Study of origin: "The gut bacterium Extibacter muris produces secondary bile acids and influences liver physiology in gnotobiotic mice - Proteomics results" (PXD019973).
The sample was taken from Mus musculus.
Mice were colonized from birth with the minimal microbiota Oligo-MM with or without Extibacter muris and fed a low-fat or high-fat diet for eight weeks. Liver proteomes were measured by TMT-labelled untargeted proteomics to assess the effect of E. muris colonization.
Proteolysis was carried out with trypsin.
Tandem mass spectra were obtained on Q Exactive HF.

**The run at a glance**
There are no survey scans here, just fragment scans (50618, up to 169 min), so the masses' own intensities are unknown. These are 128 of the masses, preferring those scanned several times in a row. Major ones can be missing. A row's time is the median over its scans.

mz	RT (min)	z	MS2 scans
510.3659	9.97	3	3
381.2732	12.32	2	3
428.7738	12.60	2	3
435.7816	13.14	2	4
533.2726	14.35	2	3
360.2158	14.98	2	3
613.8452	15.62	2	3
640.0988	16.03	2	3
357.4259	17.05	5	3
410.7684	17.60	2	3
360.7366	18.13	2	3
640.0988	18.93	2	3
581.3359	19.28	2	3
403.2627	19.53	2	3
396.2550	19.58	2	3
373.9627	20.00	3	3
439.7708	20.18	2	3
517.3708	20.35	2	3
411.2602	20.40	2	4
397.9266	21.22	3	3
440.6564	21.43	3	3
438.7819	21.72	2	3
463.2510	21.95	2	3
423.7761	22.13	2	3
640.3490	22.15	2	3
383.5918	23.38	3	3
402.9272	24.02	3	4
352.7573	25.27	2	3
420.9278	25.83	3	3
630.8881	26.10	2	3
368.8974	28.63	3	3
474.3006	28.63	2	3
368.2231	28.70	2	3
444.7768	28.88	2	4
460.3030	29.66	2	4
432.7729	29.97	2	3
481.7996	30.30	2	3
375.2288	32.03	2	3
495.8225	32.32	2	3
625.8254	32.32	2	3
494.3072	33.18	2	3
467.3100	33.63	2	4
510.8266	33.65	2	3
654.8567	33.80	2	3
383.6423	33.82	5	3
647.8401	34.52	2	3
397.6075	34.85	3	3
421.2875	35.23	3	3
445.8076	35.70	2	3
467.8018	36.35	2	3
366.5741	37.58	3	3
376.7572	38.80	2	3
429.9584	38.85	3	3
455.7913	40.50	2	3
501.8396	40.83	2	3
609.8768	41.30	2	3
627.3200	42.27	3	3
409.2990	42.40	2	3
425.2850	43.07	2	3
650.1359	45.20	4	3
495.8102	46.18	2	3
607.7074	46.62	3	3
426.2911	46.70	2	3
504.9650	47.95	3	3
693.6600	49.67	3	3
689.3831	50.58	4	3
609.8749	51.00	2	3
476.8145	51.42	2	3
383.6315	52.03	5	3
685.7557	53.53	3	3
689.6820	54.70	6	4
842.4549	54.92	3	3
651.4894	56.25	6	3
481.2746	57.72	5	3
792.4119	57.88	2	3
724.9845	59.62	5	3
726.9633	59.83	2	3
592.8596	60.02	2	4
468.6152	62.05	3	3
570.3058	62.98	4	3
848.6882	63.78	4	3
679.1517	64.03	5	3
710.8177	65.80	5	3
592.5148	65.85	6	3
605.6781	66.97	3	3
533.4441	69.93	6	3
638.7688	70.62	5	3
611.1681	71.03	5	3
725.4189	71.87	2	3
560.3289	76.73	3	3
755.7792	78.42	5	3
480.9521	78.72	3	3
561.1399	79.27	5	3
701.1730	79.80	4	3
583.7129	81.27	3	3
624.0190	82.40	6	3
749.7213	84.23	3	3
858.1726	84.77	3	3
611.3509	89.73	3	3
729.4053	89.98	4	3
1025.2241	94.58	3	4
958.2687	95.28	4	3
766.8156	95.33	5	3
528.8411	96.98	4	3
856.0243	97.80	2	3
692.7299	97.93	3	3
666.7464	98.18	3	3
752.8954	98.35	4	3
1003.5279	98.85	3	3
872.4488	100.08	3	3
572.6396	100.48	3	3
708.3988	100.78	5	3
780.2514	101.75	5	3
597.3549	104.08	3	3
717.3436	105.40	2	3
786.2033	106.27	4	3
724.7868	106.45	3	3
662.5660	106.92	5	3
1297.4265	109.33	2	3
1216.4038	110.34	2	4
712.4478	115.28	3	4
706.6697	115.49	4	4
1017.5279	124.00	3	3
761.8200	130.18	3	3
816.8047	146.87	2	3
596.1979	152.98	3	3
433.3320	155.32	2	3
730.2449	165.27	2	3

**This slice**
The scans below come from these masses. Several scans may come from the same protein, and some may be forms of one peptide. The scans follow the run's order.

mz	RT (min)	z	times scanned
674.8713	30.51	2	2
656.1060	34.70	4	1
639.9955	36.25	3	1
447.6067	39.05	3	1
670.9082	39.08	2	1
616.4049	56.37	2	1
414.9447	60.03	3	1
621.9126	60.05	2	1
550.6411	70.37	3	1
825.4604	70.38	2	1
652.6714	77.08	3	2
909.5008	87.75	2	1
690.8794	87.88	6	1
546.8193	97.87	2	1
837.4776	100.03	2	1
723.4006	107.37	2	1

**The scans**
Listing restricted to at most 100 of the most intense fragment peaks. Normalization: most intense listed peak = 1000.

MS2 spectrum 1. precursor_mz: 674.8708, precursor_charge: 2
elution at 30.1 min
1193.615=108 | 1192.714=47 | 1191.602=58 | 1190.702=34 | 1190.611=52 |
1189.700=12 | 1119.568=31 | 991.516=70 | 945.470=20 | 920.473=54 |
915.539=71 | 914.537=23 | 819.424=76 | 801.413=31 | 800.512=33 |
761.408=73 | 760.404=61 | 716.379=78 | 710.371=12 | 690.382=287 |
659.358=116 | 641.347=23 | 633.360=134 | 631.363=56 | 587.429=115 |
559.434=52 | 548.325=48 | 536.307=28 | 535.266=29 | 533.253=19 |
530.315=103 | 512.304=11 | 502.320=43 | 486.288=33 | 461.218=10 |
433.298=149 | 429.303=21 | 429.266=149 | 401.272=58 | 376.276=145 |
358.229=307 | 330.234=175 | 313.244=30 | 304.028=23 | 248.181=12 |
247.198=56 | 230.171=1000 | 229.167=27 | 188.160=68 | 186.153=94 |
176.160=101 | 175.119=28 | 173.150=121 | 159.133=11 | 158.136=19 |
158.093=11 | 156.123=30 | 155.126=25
Hits:
  [+229.1629]-QATEGPC[+57.0215]K[+229.1629], probability 99%
Source protein: Acyl-CoA-binding domain-containing protein 5 (Acbd5, Q5XG73)
Matched peaks: {"376.276": "y_1", "536.307": "y_2", "633.360": "y_3", "690.382": "y_4", "819.424": "y_5", "920.473": "y_6", "991.516": "y_7", "358.229": "b_1", "429.266": "b_2", "530.315": "b_3", "659.358": "b_4", "716.379": "b_5", "801.413": "y_5-H2O", "512.304": "b_3-H2O", "641.347": "b_4-H2O", "330.234": "a_1", "401.272": "a_2", "502.320": "a_3", "631.363": "a_4", "230.171": "intact tag"}

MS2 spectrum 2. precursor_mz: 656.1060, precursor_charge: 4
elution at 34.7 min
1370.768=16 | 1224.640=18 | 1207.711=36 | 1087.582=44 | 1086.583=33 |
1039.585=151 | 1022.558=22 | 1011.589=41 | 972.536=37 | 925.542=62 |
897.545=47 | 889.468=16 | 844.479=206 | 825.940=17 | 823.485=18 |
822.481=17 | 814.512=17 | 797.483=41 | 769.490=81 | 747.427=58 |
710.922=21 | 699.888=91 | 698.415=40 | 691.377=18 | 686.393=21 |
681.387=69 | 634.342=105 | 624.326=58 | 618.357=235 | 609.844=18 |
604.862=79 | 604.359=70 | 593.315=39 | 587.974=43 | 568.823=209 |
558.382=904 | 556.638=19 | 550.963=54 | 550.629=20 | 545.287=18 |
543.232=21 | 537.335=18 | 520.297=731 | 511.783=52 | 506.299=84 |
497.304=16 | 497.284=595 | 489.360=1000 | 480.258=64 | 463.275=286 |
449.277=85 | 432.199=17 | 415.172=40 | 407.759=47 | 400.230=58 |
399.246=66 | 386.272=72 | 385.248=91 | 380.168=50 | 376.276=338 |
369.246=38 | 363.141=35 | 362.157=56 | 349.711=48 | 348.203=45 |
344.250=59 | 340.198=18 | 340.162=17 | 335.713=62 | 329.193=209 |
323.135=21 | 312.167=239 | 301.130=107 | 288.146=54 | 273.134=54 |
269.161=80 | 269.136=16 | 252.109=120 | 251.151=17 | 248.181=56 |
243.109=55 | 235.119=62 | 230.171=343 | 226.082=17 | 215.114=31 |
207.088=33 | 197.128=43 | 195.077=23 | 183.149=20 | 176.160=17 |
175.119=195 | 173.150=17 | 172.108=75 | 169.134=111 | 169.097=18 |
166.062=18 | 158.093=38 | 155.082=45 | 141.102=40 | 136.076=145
Hits:
  [+229.1629]-RPAGSVQNPVYHNQPLHPAPGR, probability 99%
Source protein: Epidermal growth factor receptor (Egfr, Q01279)
Matched peaks: {"175.119": "y_1", "329.193": "y_3", "400.230": "y_4", "497.284": "y_5", "634.342": "y_6", "747.427": "y_7", "844.479": "y_8", "972.536": "y_9", "1086.583": "y_10", "386.272": "b_1", "698.415": "b_5", "349.711": "b_5^2", "797.483": "b_6", "399.246": "b_6^2", "925.542": "b_7", "463.275": "b_7^2", "1039.585": "b_8", "520.297": "b_8^2", "568.823": "b_9^2", "618.357": "b_10^2", "699.888": "b_11^2", "550.629": "b_13^3", "889.468": "b_14^2", "593.315": "b_14^3", "158.093": "y_1-NH3", "215.114": "y_2-NH3", "312.167": "y_3-NH3", "480.258": "y_5-NH3", "537.335": "b_3-NH3", "681.387": "b_5-NH3", "1022.558": "b_8-NH3", "511.783": "b_8-NH3^2", "609.844": "b_10-NH3^2", "691.377": "b_11-NH3^2", "769.490": "a_6", "897.545": "a_7", "1011.589": "a_8", "141.102": "int(PA-CO)", "155.082": "int(PG)", "169.097": "int(PA)", "169.134": "int(PV-CO)", "197.128": "int(PV)", "235.119": "int(HP)", "243.109": "int(QN)", "251.151": "int(LH)", "252.109": "int(HN)", "273.134": "int(YH-CO)", "301.130": "int(YH)", "340.162": "int(QNP)", "348.203": "int(PLH)", "380.168": "int(HNQ)", "415.172": "int(YHN)", "543.232": "int(YHNQ)", "136.076": "imm. Y", "230.171": "intact tag", "1087.582": "y_10 iso1"}

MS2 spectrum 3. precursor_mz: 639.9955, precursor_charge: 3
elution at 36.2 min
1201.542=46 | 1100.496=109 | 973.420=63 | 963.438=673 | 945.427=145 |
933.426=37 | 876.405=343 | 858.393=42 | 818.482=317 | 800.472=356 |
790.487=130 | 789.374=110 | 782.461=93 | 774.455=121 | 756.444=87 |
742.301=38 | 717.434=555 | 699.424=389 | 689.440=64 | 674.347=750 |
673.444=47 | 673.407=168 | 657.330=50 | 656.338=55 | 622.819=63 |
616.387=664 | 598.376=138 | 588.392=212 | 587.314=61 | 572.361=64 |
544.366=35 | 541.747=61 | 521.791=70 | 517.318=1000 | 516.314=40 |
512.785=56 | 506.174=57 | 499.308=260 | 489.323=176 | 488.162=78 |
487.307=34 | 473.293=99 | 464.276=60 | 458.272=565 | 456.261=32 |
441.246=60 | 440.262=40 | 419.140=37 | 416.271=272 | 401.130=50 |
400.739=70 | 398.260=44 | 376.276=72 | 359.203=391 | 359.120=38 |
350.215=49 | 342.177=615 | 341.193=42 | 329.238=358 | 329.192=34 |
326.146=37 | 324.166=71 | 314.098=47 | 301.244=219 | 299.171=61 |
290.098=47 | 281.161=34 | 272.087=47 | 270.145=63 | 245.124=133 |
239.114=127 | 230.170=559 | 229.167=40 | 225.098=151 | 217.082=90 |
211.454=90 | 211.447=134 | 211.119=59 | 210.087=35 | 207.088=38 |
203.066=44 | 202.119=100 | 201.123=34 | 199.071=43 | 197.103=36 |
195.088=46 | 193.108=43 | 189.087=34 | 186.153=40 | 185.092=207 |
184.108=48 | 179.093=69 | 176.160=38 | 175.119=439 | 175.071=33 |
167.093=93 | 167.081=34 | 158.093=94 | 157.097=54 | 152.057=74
Hits:
  [+229.1629]-VSTVTTHSSDSEVPSR, probability 99%
Source protein: Clusterin (Clu, Q06890)
Matched peaks: {"175.119": "y_1", "359.203": "y_3", "458.272": "y_4", "587.314": "y_5", "674.347": "y_6", "789.374": "y_7", "876.405": "y_8", "963.438": "y_9", "1100.496": "y_10", "1201.542": "y_11", "329.238": "b_1", "416.271": "b_2", "517.318": "b_3", "616.387": "b_4", "717.434": "b_5", "818.482": "b_6", "521.791": "b_8^2", "622.819": "b_10^2", "158.093": "y_1-NH3", "245.124": "y_2-NH3", "341.193": "y_3-H2O", "342.177": "y_3-NH3", "440.262": "y_4-H2O", "441.246": "y_4-NH3", "656.338": "y_6-H2O", "858.393": "y_8-H2O", "945.427": "y_9-H2O", "541.747": "y_10-H2O^2", "398.260": "b_2-H2O", "499.308": "b_3-H2O", "598.376": "b_4-H2O", "699.424": "b_5-H2O", "800.472": "b_6-H2O", "512.785": "b_8-H2O^2", "301.244": "a_1", "489.323": "a_3", "588.392": "a_4", "689.440": "a_5", "790.487": "a_6", "157.097": "int(PS-CO)", "167.081": "int(PS-H2O)", "175.071": "int(SS)", "185.092": "int(PS)", "189.087": "int(ST)", "197.103": "int(HS-CO)", "199.071": "int(SE-H2O)", "201.123": "int(TV)", "203.066": "int(SD)", "207.088": "int(HS-H2O)", "211.119": "int(TH-CO)", "217.082": "int(SE)", "225.098": "int(HS)", "239.114": "int(TH)", "272.087": "int(SSD-H2O)", "290.098": "int(SSD)", "326.146": "int(THS)", "419.140": "int(SDSE)", "230.170": "intact tag"}

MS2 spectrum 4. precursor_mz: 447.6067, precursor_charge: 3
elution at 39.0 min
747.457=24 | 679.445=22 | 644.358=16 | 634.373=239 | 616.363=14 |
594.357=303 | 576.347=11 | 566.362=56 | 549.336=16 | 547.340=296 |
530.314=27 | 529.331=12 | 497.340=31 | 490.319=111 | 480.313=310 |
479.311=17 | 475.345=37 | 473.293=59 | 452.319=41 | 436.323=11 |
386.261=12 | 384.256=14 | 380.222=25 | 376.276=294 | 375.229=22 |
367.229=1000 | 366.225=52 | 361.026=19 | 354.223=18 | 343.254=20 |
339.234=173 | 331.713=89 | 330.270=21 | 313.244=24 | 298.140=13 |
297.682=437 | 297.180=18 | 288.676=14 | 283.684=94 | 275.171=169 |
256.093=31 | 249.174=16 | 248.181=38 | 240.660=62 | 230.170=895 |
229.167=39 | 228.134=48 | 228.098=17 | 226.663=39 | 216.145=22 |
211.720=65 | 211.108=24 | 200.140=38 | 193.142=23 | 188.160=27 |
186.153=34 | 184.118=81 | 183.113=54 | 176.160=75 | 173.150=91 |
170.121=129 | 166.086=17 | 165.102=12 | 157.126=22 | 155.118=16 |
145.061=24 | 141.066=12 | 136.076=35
Hits:
  [+229.1629]-HLNLSGNK[+229.1629], probability 99%
Source protein: Acidic leucine-rich nuclear phosphoprotein 32 family member A (Anp32a, O35381) (or a close relative)
Matched peaks: {"376.276": "y_1", "490.319": "y_2", "547.340": "y_3", "634.373": "y_4", "747.457": "y_5", "367.229": "b_1", "184.118": "b_1^2", "480.313": "b_2", "240.660": "b_2^2", "594.357": "b_3", "297.682": "b_3^2", "354.223": "b_4^2", "473.293": "y_2-NH3", "529.331": "y_3-H2O", "530.314": "y_3-NH3", "616.363": "y_4-H2O", "576.347": "b_3-H2O", "288.676": "b_3-H2O^2", "339.234": "a_1", "452.319": "a_2", "566.362": "a_3", "145.061": "int(SG)", "200.140": "int(LN-CO)", "228.134": "int(LN)", "230.170": "intact tag"}

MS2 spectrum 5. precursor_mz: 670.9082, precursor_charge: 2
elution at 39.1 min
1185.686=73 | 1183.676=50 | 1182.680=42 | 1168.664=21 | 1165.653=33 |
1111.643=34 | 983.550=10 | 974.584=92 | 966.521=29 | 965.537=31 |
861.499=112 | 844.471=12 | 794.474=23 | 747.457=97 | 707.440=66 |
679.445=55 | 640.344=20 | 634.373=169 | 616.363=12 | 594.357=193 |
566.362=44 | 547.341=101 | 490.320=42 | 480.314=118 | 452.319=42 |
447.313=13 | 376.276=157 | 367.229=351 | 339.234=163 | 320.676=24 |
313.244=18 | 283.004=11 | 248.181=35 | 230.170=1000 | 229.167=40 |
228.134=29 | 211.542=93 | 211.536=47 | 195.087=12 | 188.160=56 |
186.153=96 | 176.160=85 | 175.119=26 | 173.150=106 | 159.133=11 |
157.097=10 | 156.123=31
Same neutral mass as scan 4, in a different charge state and at about the same time. The peaks in common include scan 4's b_1, b_2, b_3, y_1, y_2, y_3, y_4 and y_5.
Hits:
  [+229.1629]-HLNLSGNK[+229.1629], probability 99%
Source protein: Acidic leucine-rich nuclear phosphoprotein 32 family member A (Anp32a, O35381) (or a close relative)
Matched peaks: {"376.276": "y_1", "490.320": "y_2", "547.341": "y_3", "634.373": "y_4", "747.457": "y_5", "861.499": "y_6", "974.584": "y_7", "367.229": "b_1", "480.314": "b_2", "594.357": "b_3", "707.440": "b_4", "794.474": "b_5", "965.537": "b_7", "616.363": "y_4-H2O", "844.471": "y_6-NH3", "339.234": "a_1", "452.319": "a_2", "566.362": "a_3", "679.445": "a_4", "228.134": "int(LN)", "230.170": "intact tag"}

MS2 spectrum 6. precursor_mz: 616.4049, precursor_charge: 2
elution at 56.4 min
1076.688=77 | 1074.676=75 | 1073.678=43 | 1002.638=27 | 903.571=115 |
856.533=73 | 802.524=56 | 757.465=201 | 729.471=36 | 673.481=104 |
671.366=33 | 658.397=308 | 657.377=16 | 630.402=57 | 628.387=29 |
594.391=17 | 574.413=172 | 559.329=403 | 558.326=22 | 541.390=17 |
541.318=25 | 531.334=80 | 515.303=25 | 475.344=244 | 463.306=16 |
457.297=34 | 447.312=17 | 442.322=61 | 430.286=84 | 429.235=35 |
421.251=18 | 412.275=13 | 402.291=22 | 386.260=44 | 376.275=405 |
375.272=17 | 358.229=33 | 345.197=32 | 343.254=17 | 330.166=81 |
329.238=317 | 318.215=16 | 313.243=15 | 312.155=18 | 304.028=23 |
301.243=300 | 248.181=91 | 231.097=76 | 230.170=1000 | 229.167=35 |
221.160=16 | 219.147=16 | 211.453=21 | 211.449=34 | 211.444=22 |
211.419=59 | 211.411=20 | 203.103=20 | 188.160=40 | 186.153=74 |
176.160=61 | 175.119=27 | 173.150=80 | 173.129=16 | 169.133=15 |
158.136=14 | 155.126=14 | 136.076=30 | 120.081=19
Hits:
  [+229.1629]-VTEVVVK[+229.1629], probability 99%
Source protein: Clusterin (Clu, Q06890)
Matched peaks: {"376.275": "y_1", "475.344": "y_2", "574.413": "y_3", "673.481": "y_4", "802.524": "y_5", "903.571": "y_6", "329.238": "b_1", "430.286": "b_2", "559.329": "b_3", "658.397": "b_4", "757.465": "b_5", "856.533": "b_6", "412.275": "b_2-H2O", "541.318": "b_3-H2O", "301.243": "a_1", "402.291": "a_2", "531.334": "a_3", "630.402": "a_4", "729.471": "a_5", "203.103": "int(TE-CO)", "231.097": "int(TE)", "312.155": "int(TEV-H2O)", "330.166": "int(TEV)", "429.235": "int(TEVV)", "230.170": "intact tag"}

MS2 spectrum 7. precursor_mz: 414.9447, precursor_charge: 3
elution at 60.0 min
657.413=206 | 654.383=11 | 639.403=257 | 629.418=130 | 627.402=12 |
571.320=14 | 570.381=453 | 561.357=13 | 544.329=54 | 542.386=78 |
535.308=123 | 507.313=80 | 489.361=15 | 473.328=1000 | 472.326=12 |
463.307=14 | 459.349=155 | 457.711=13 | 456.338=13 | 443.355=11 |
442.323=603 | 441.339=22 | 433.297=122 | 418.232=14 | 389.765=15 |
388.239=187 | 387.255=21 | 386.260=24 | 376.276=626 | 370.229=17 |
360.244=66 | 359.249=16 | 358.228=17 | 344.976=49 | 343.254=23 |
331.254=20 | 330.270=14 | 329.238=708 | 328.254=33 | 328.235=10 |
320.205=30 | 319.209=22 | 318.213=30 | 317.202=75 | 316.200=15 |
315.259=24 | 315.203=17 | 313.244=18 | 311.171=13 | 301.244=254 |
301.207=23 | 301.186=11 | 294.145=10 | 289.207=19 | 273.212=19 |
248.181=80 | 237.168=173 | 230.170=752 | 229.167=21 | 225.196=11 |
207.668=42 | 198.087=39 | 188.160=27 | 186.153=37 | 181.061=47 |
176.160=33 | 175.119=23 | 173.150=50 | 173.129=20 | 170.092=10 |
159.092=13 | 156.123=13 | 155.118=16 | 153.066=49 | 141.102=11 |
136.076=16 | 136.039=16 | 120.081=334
Hits:
  [+229.1629]-VIQSLPK[+229.1629], probability 98%
Source protein: Acyl-CoA-binding domain-containing protein 5 (Acbd5, Q5XG73)
Matched peaks: {"376.276": "y_1", "473.328": "y_2", "237.168": "y_2^2", "329.238": "b_1", "442.323": "b_2", "570.381": "b_3", "657.413": "b_4", "359.249": "y_1-NH3", "639.403": "b_4-H2O", "301.244": "a_1", "542.386": "a_3", "629.418": "a_4", "230.170": "intact tag"}

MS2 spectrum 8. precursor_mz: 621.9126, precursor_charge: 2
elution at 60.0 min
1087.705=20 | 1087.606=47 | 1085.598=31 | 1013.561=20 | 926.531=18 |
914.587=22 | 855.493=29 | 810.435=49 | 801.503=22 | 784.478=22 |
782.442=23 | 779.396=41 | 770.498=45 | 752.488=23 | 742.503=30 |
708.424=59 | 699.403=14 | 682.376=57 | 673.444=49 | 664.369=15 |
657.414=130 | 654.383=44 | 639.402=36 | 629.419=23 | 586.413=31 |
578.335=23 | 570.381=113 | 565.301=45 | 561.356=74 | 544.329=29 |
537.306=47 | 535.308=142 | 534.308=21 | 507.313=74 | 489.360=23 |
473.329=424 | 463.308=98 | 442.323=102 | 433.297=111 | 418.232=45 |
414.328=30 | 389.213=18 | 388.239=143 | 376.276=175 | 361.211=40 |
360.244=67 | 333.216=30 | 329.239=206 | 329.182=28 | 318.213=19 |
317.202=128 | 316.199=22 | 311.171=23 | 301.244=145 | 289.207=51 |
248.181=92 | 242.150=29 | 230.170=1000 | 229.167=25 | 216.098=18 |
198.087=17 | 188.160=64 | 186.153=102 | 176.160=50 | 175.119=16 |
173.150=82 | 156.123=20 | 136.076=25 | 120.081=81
The same neutral mass as scan 7, at another charge and at about the same time. Shared peaks include scan 7's b_1, b_2, b_3, b_4, y_1 and y_2.
Hits:
  [+229.1629]-VIQSLPK[+229.1629], probability 99%
Source protein: Acyl-CoA-binding domain-containing protein 5 (Acbd5, Q5XG73)
Matched peaks: {"376.276": "y_1", "473.329": "y_2", "586.413": "y_3", "673.444": "y_4", "801.503": "y_5", "914.587": "y_6", "329.239": "b_1", "442.323": "b_2", "570.381": "b_3", "657.414": "b_4", "770.498": "b_5", "784.478": "y_5-NH3", "639.402": "b_4-H2O", "752.488": "b_5-H2O", "301.244": "a_1", "414.328": "a_2", "629.419": "a_4", "742.503": "a_5", "311.171": "int(IQS-H2O)", "329.182": "int(IQS)", "230.170": "intact tag"}

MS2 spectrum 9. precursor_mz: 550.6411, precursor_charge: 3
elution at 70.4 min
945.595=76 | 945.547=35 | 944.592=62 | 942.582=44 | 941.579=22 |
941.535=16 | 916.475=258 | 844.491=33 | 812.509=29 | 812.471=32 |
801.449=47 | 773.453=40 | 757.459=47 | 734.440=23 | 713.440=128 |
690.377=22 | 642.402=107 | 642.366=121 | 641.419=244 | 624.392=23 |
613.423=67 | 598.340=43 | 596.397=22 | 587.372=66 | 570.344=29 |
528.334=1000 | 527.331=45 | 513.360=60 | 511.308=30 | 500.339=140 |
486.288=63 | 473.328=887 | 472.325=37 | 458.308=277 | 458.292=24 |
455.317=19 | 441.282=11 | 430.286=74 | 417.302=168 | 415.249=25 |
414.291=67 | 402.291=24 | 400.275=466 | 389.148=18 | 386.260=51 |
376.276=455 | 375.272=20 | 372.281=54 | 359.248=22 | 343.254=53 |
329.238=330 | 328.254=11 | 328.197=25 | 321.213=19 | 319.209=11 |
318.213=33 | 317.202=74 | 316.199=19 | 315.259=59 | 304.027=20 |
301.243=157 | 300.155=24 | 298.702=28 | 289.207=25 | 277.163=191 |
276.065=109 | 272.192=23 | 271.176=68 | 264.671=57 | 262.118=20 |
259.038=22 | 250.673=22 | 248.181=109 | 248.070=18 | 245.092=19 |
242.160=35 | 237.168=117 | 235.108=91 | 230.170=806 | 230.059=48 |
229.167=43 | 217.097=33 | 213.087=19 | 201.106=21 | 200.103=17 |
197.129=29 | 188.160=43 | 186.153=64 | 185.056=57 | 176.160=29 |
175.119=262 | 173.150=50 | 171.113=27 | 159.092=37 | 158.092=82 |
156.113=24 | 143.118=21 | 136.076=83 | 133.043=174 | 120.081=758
Hits:
  [+229.1629]-VAQLC[+57.0215]DFNPK[+229.1629], probability 99%
Source protein: Clathrin light chain B (Cltb, Q6IRU5)
Matched peaks: {"376.276": "y_1", "473.328": "y_2", "237.168": "y_2^2", "587.372": "y_3", "734.440": "y_4", "329.238": "b_1", "400.275": "b_2", "528.334": "b_3", "641.419": "b_4", "801.449": "b_5", "916.475": "b_6", "359.248": "y_1-NH3", "455.317": "y_2-H2O", "570.344": "y_3-NH3", "511.308": "b_3-NH3", "624.392": "b_4-NH3", "301.243": "a_1", "372.281": "a_2", "500.339": "a_3", "613.423": "a_4", "773.453": "a_5", "200.103": "int(AQ)", "248.070": "int(C[+57.0215]D-CO)", "262.118": "int(FN)", "276.065": "int(C[+57.0215]D)", "389.148": "int(LC[+57.0215]D)", "120.081": "imm. F", "133.043": "imm. C(cam)", "230.170": "intact tag"}

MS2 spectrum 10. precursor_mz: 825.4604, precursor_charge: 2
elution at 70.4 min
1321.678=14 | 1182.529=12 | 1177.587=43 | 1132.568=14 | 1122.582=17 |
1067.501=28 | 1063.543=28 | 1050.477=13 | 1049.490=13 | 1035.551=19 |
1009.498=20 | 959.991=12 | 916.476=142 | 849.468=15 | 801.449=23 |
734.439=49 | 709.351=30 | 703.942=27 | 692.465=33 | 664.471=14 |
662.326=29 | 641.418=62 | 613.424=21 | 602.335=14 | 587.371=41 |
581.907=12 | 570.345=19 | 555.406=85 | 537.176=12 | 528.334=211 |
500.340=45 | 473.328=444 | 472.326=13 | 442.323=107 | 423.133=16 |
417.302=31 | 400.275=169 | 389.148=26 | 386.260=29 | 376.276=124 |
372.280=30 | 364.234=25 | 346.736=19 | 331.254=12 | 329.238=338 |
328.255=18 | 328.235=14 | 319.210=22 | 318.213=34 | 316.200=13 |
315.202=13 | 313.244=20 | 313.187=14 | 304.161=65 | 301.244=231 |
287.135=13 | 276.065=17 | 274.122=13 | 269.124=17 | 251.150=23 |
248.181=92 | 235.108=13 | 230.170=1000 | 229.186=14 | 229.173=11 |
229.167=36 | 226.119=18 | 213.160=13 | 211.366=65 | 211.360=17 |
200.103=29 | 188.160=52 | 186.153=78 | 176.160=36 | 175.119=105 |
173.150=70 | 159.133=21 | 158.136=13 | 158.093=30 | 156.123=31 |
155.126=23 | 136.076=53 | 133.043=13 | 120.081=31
Same neutral mass as scan 9, in a different charge state and at about the same time. The peaks in common include scan 9's b_3, b_4, b_5, b_6, y_1, y_2, y_3 and y_4.
Hits:
  [+229.1629]-VAQLC[+57.0215]DFNPK[+229.1629], probability 99%
Source protein: Clathrin light chain B (Cltb, Q6IRU5)
Matched peaks: {"376.276": "y_1", "473.328": "y_2", "587.371": "y_3", "734.439": "y_4", "849.468": "y_5", "1009.498": "y_6", "1122.582": "y_7", "1321.678": "y_9", "329.238": "b_1", "400.275": "b_2", "528.334": "b_3", "641.418": "b_4", "801.449": "b_5", "916.476": "b_6", "1063.543": "b_7", "1177.587": "b_8", "570.345": "y_3-NH3", "301.244": "a_1", "372.280": "a_2", "500.340": "a_3", "613.424": "a_4", "1035.551": "a_7", "200.103": "int(AQ)", "274.122": "int(LC[+57.0215])", "276.065": "int(C[+57.0215]D)", "313.187": "int(AQL)", "389.148": "int(LC[+57.0215]D)", "423.133": "int(C[+57.0215]DF)", "537.176": "int(C[+57.0215]DFN)", "120.081": "imm. F", "133.043": "imm. C(cam)", "230.170": "intact tag"}

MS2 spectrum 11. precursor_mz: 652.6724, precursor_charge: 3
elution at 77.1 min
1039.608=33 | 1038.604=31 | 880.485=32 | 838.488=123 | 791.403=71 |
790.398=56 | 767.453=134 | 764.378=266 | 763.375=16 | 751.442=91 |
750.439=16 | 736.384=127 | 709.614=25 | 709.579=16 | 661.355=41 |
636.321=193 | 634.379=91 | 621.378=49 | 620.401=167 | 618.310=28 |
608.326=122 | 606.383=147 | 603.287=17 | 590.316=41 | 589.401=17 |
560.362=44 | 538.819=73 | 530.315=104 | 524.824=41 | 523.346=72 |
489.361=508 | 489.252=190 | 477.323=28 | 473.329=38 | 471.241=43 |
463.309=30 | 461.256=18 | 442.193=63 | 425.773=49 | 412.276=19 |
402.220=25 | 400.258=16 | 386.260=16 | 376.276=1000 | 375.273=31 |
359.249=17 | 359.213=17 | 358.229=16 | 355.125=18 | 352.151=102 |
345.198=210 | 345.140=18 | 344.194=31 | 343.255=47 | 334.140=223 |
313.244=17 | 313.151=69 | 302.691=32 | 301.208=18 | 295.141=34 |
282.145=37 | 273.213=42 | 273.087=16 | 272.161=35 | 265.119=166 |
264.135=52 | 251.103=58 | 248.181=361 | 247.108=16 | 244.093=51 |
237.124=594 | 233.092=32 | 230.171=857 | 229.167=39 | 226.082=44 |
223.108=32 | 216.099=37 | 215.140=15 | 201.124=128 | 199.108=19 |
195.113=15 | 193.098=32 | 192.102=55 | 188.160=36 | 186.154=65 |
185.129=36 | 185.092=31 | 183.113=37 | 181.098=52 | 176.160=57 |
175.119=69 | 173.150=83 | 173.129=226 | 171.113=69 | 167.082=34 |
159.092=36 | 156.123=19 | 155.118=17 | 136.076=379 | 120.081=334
Hits:
  [+229.1629]-N[+0.9840]GSFQPTNEMMLK[+229.1629], probability 99%
Source protein: Acyl-CoA-binding domain-containing protein 5 (Acbd5, Q5XG73)
Matched peaks: {"376.276": "y_1", "489.361": "y_2", "620.401": "y_3", "751.442": "y_4", "880.485": "y_5", "345.198": "b_1", "402.220": "b_2", "489.252": "b_3", "636.321": "b_4", "764.378": "b_5", "359.249": "y_1-NH3", "471.241": "b_3-H2O", "618.310": "b_4-H2O", "461.256": "a_3", "608.326": "a_4", "736.384": "a_5", "295.141": "int(PTN-H2O)", "313.151": "int(PTN)", "345.140": "int(TNE)", "442.193": "int(PTNE)", "120.081": "imm. F", "230.171": "intact tag"}

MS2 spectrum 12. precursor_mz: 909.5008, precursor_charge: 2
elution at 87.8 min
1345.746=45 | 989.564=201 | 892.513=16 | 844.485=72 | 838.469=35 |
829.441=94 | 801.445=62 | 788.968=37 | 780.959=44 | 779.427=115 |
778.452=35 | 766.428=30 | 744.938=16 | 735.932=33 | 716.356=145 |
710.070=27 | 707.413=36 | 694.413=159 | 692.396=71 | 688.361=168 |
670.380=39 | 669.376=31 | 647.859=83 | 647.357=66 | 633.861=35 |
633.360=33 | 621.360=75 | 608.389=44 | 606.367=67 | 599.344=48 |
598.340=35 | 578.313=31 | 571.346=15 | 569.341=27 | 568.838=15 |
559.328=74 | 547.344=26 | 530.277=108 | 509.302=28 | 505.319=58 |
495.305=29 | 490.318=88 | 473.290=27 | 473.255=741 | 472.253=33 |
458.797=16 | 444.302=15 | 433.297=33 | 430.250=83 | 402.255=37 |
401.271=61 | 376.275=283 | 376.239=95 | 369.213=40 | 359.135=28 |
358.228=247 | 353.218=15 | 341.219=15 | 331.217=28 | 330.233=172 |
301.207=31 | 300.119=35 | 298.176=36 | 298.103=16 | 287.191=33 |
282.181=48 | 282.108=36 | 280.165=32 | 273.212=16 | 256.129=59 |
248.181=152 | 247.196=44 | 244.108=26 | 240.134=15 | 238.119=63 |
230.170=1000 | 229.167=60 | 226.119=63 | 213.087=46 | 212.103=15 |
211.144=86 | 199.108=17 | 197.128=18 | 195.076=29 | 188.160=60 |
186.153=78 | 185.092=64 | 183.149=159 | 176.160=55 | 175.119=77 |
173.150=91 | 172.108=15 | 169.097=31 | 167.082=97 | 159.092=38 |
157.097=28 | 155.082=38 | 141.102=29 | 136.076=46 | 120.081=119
Hits:
  [+229.1629]-QN[+0.9840]GWLPISAMNK[+229.1629], probability 99%
Source protein: NADH dehydrogenase [ubiquinone] flavoprotein 2, mitochondrial (Ndufv2, Q9D6J6)
Matched peaks: {"376.275": "y_1", "490.318": "y_2", "621.360": "y_3", "692.396": "y_4", "779.427": "y_5", "892.513": "y_6", "989.564": "y_7", "1345.746": "y_10", "358.228": "b_1", "473.255": "b_2", "530.277": "b_3", "716.356": "b_4", "829.441": "b_5", "473.290": "y_2-NH3", "330.233": "a_1", "688.361": "a_4", "801.445": "a_5", "280.165": "int(PIS-H2O)", "298.176": "int(PIS)", "359.135": "int(N[+0.9840]GW)", "369.213": "int(PISA)", "159.092": "imm. W", "230.170": "intact tag"}

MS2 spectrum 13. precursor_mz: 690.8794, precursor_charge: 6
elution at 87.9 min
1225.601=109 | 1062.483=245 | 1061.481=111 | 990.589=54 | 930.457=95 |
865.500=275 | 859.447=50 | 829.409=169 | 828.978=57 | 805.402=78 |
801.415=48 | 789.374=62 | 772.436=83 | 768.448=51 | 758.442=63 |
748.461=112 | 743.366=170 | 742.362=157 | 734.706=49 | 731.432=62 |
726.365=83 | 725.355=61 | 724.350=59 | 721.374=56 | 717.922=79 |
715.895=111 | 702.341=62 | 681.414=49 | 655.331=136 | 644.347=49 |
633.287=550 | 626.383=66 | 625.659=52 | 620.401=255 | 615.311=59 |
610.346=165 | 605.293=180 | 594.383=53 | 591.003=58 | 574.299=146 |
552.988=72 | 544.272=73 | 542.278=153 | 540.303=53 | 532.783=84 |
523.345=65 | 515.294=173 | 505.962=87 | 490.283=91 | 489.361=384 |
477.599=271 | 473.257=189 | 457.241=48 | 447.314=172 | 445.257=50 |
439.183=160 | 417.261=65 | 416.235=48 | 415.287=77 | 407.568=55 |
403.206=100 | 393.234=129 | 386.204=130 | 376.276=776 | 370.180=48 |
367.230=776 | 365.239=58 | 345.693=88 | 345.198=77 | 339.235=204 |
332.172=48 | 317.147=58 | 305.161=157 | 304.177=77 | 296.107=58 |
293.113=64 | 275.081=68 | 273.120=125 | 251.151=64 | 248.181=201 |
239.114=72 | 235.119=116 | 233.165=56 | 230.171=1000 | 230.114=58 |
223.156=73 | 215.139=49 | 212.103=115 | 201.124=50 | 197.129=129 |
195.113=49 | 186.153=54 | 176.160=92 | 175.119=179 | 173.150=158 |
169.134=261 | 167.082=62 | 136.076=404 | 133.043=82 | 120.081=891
Hits:
  [+229.1629]-HPPEN[+0.9840]GK[+229.1629]PNILNC[+57.0215]YVTQFHPPHIEIQMLK[+229.1629], probability 90%
Source protein: Beta-2-microglobulin (B2m, P01887)
Matched peaks: {"376.276": "y_1", "489.361": "y_2", "620.401": "y_3", "748.461": "y_4", "990.589": "y_6", "717.922": "y_10^2", "367.230": "b_1", "345.693": "b_4^2", "805.402": "b_5", "403.206": "b_5^2", "610.346": "b_7^2", "715.895": "b_9^2", "477.599": "b_9^3", "772.436": "b_10^2", "515.294": "b_10^3", "828.978": "b_11^2", "552.988": "b_11^3", "591.003": "b_12^3", "644.347": "b_13^3", "731.432": "y_4-NH3", "339.235": "a_1", "332.172": "int(HPP)", "439.183": "int(PPEN[+0.9840])", "445.257": "int(PPHI)", "574.299": "int(PPHIE)", "626.383": "int(GK[+229.1629]PN)", "120.081": "imm. F", "133.043": "imm. C(cam)", "136.076": "imm. Y", "230.171": "intact tag"}

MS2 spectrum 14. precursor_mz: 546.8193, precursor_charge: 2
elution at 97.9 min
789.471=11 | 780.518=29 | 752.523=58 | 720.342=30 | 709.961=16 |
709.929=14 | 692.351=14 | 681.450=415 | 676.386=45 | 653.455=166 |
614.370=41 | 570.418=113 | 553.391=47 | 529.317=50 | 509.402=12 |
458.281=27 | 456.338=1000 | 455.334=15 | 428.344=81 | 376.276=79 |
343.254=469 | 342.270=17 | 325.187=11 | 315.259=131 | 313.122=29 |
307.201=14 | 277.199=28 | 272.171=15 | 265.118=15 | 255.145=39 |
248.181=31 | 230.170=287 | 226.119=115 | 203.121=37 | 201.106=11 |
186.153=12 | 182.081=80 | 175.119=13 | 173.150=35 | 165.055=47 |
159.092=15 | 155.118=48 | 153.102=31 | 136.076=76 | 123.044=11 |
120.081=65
Hits:
  [+229.1629]-LLPQVMY, probability 98%
Source protein: Acidic leucine-rich nuclear phosphoprotein 32 family member A (Anp32a, O35381)
Matched peaks: {"182.081": "y_1", "313.122": "y_2", "343.254": "b_1", "456.338": "b_2", "553.391": "b_3", "681.450": "b_4", "780.518": "b_5", "315.259": "a_1", "428.344": "a_2", "653.455": "a_4", "752.523": "a_5", "226.119": "int(PQ)", "325.187": "int(PQV)", "136.076": "imm. Y", "230.170": "intact tag"}

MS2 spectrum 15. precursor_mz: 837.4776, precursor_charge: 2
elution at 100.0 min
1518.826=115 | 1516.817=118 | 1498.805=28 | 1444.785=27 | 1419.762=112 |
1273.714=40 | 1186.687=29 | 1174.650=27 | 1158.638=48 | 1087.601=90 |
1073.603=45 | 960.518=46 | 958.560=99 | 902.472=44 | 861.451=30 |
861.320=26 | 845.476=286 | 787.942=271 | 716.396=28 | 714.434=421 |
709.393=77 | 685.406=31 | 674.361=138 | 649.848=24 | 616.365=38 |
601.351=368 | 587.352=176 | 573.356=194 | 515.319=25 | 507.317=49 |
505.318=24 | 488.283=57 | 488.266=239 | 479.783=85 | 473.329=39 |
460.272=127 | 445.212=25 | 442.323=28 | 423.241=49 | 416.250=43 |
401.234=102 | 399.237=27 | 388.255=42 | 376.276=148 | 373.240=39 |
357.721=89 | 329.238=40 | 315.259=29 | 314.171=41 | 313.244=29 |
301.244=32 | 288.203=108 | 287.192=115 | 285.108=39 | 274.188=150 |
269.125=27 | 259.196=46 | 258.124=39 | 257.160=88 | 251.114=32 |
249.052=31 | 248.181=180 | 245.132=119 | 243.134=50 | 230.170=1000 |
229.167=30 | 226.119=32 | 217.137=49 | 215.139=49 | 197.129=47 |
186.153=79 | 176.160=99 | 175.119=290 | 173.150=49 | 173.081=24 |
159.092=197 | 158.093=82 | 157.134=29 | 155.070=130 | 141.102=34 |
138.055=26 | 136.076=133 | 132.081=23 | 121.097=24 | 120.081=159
Hits:
  [+229.1629]-GNSIIMLEALERV, probability 99%
Source protein: Small nuclear ribonucleoprotein G (Snrpg, P62309)
Matched peaks: {"274.188": "y_2", "587.352": "y_5", "716.396": "y_6", "960.518": "y_8", "1073.603": "y_9", "1186.687": "y_10", "1273.714": "y_11", "287.192": "b_1", "401.234": "b_2", "488.266": "b_3", "601.351": "b_4", "714.434": "b_5", "845.476": "b_6", "958.560": "b_7", "1087.601": "b_8", "1158.638": "b_9", "257.160": "y_2-NH3", "259.196": "a_1", "373.240": "a_2", "460.272": "a_3", "573.356": "a_4", "314.171": "int(LEA)", "399.237": "int(LER)", "445.212": "int(MLEA)", "230.170": "intact tag"}

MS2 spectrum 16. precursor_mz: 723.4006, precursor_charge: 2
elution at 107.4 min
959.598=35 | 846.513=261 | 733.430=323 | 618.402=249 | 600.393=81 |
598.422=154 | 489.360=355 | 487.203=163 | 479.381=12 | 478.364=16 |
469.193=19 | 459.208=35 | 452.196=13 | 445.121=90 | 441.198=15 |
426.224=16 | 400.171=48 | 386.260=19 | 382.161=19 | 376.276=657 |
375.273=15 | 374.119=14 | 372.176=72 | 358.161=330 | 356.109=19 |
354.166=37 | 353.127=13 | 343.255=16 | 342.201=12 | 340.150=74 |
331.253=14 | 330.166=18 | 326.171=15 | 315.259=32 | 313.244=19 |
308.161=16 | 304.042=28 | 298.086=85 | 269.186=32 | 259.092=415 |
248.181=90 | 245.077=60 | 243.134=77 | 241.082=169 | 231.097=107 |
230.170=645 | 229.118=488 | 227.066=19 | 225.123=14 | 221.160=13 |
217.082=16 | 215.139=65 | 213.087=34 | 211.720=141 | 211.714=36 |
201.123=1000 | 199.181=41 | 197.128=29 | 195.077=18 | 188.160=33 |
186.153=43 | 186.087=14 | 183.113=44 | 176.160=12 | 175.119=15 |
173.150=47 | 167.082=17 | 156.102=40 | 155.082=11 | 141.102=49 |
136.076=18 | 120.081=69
Hits:
  DIEEIIDELK[+229.1629], probability 99%
Source protein: NADH dehydrogenase [ubiquinone] flavoprotein 2, mitochondrial (Ndufv2, Q9D6J6)
Matched peaks: {"376.276": "y_1", "489.360": "y_2", "618.402": "y_3", "733.430": "y_4", "846.513": "y_5", "959.598": "y_6", "229.118": "b_2", "358.161": "b_3", "487.203": "b_4", "600.393": "y_3-H2O", "340.150": "b_3-H2O", "469.193": "b_4-H2O", "201.123": "a_2", "330.166": "a_3", "459.208": "a_4", "215.139": "int(IE-CO)", "217.082": "int(DE-CO)", "225.123": "int(IE-H2O)", "227.066": "int(DE-H2O)", "231.097": "int(EE-CO)", "241.082": "int(EE-H2O)", "243.134": "int(IE)", "245.077": "int(DE)", "259.092": "int(EE)", "342.201": "int(IID)", "354.166": "int(IEE-H2O)", "372.176": "int(IEE)", "230.170": "intact tag"}

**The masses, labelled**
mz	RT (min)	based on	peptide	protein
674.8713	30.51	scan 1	[+229.1629]-QATEGPC[+57.0215]K[+229.1629]	Acbd5
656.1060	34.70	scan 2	[+229.1629]-RPAGSVQNPVYHNQPLHPAPGR	Egfr
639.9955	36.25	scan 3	[+229.1629]-VSTVTTHSSDSEVPSR	Clu
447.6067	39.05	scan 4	[+229.1629]-HLNLSGNK[+229.1629]	Anp32a (or a close relative)
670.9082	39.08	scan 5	[+229.1629]-HLNLSGNK[+229.1629]	Anp32a (or a close relative)
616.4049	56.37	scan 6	[+229.1629]-VTEVVVK[+229.1629]	Clu
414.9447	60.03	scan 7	[+229.1629]-VIQSLPK[+229.1629]	Acbd5
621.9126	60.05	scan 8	[+229.1629]-VIQSLPK[+229.1629]	Acbd5
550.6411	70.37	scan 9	[+229.1629]-VAQLC[+57.0215]DFNPK[+229.1629]	Cltb
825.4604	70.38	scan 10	[+229.1629]-VAQLC[+57.0215]DFNPK[+229.1629]	Cltb
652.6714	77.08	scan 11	[+229.1629]-N[+0.9840]GSFQPTNEMMLK[+229.1629]	Acbd5
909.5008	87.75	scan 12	[+229.1629]-QN[+0.9840]GWLPISAMNK[+229.1629]	Ndufv2
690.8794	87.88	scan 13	[+229.1629]-HPPEN[+0.9840]GK[+229.1629]PNILNC[+57.0215]YVTQFHPPHIEIQMLK[+229.1629]	B2m
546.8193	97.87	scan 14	[+229.1629]-LLPQVMY	Anp32a
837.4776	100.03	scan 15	[+229.1629]-GNSIIMLEALERV	Snrpg
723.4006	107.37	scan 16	DIEEIIDELK[+229.1629]	Ndufv2

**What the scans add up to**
- Scans 1, 7, 8 and 11: 3 peptides of Acyl-CoA-binding domain-containing protein 5 (Acbd5, Q5XG73). These scans cover residues 54-73 and 80-87 of its 508 residues.
- Scans 3 and 6: 2 peptides of Clusterin (Clu, Q06890). These scans cover residues 385-407 of its 448 residues.
- Scans 4, 5 and 14: 2 peptides of Acidic leucine-rich nuclear phosphoprotein 32 family member A (Anp32a, O35381). These scans cover residues 92-99 and 138-144 of its 247 residues. 1 of the peptides could also come from a close relative.
- Scans 12 and 16: 2 peptides of NADH dehydrogenase [ubiquinone] flavoprotein 2, mitochondrial (Ndufv2, Q9D6J6). These scans cover residues 88-99 and 199-208 of its 248 residues.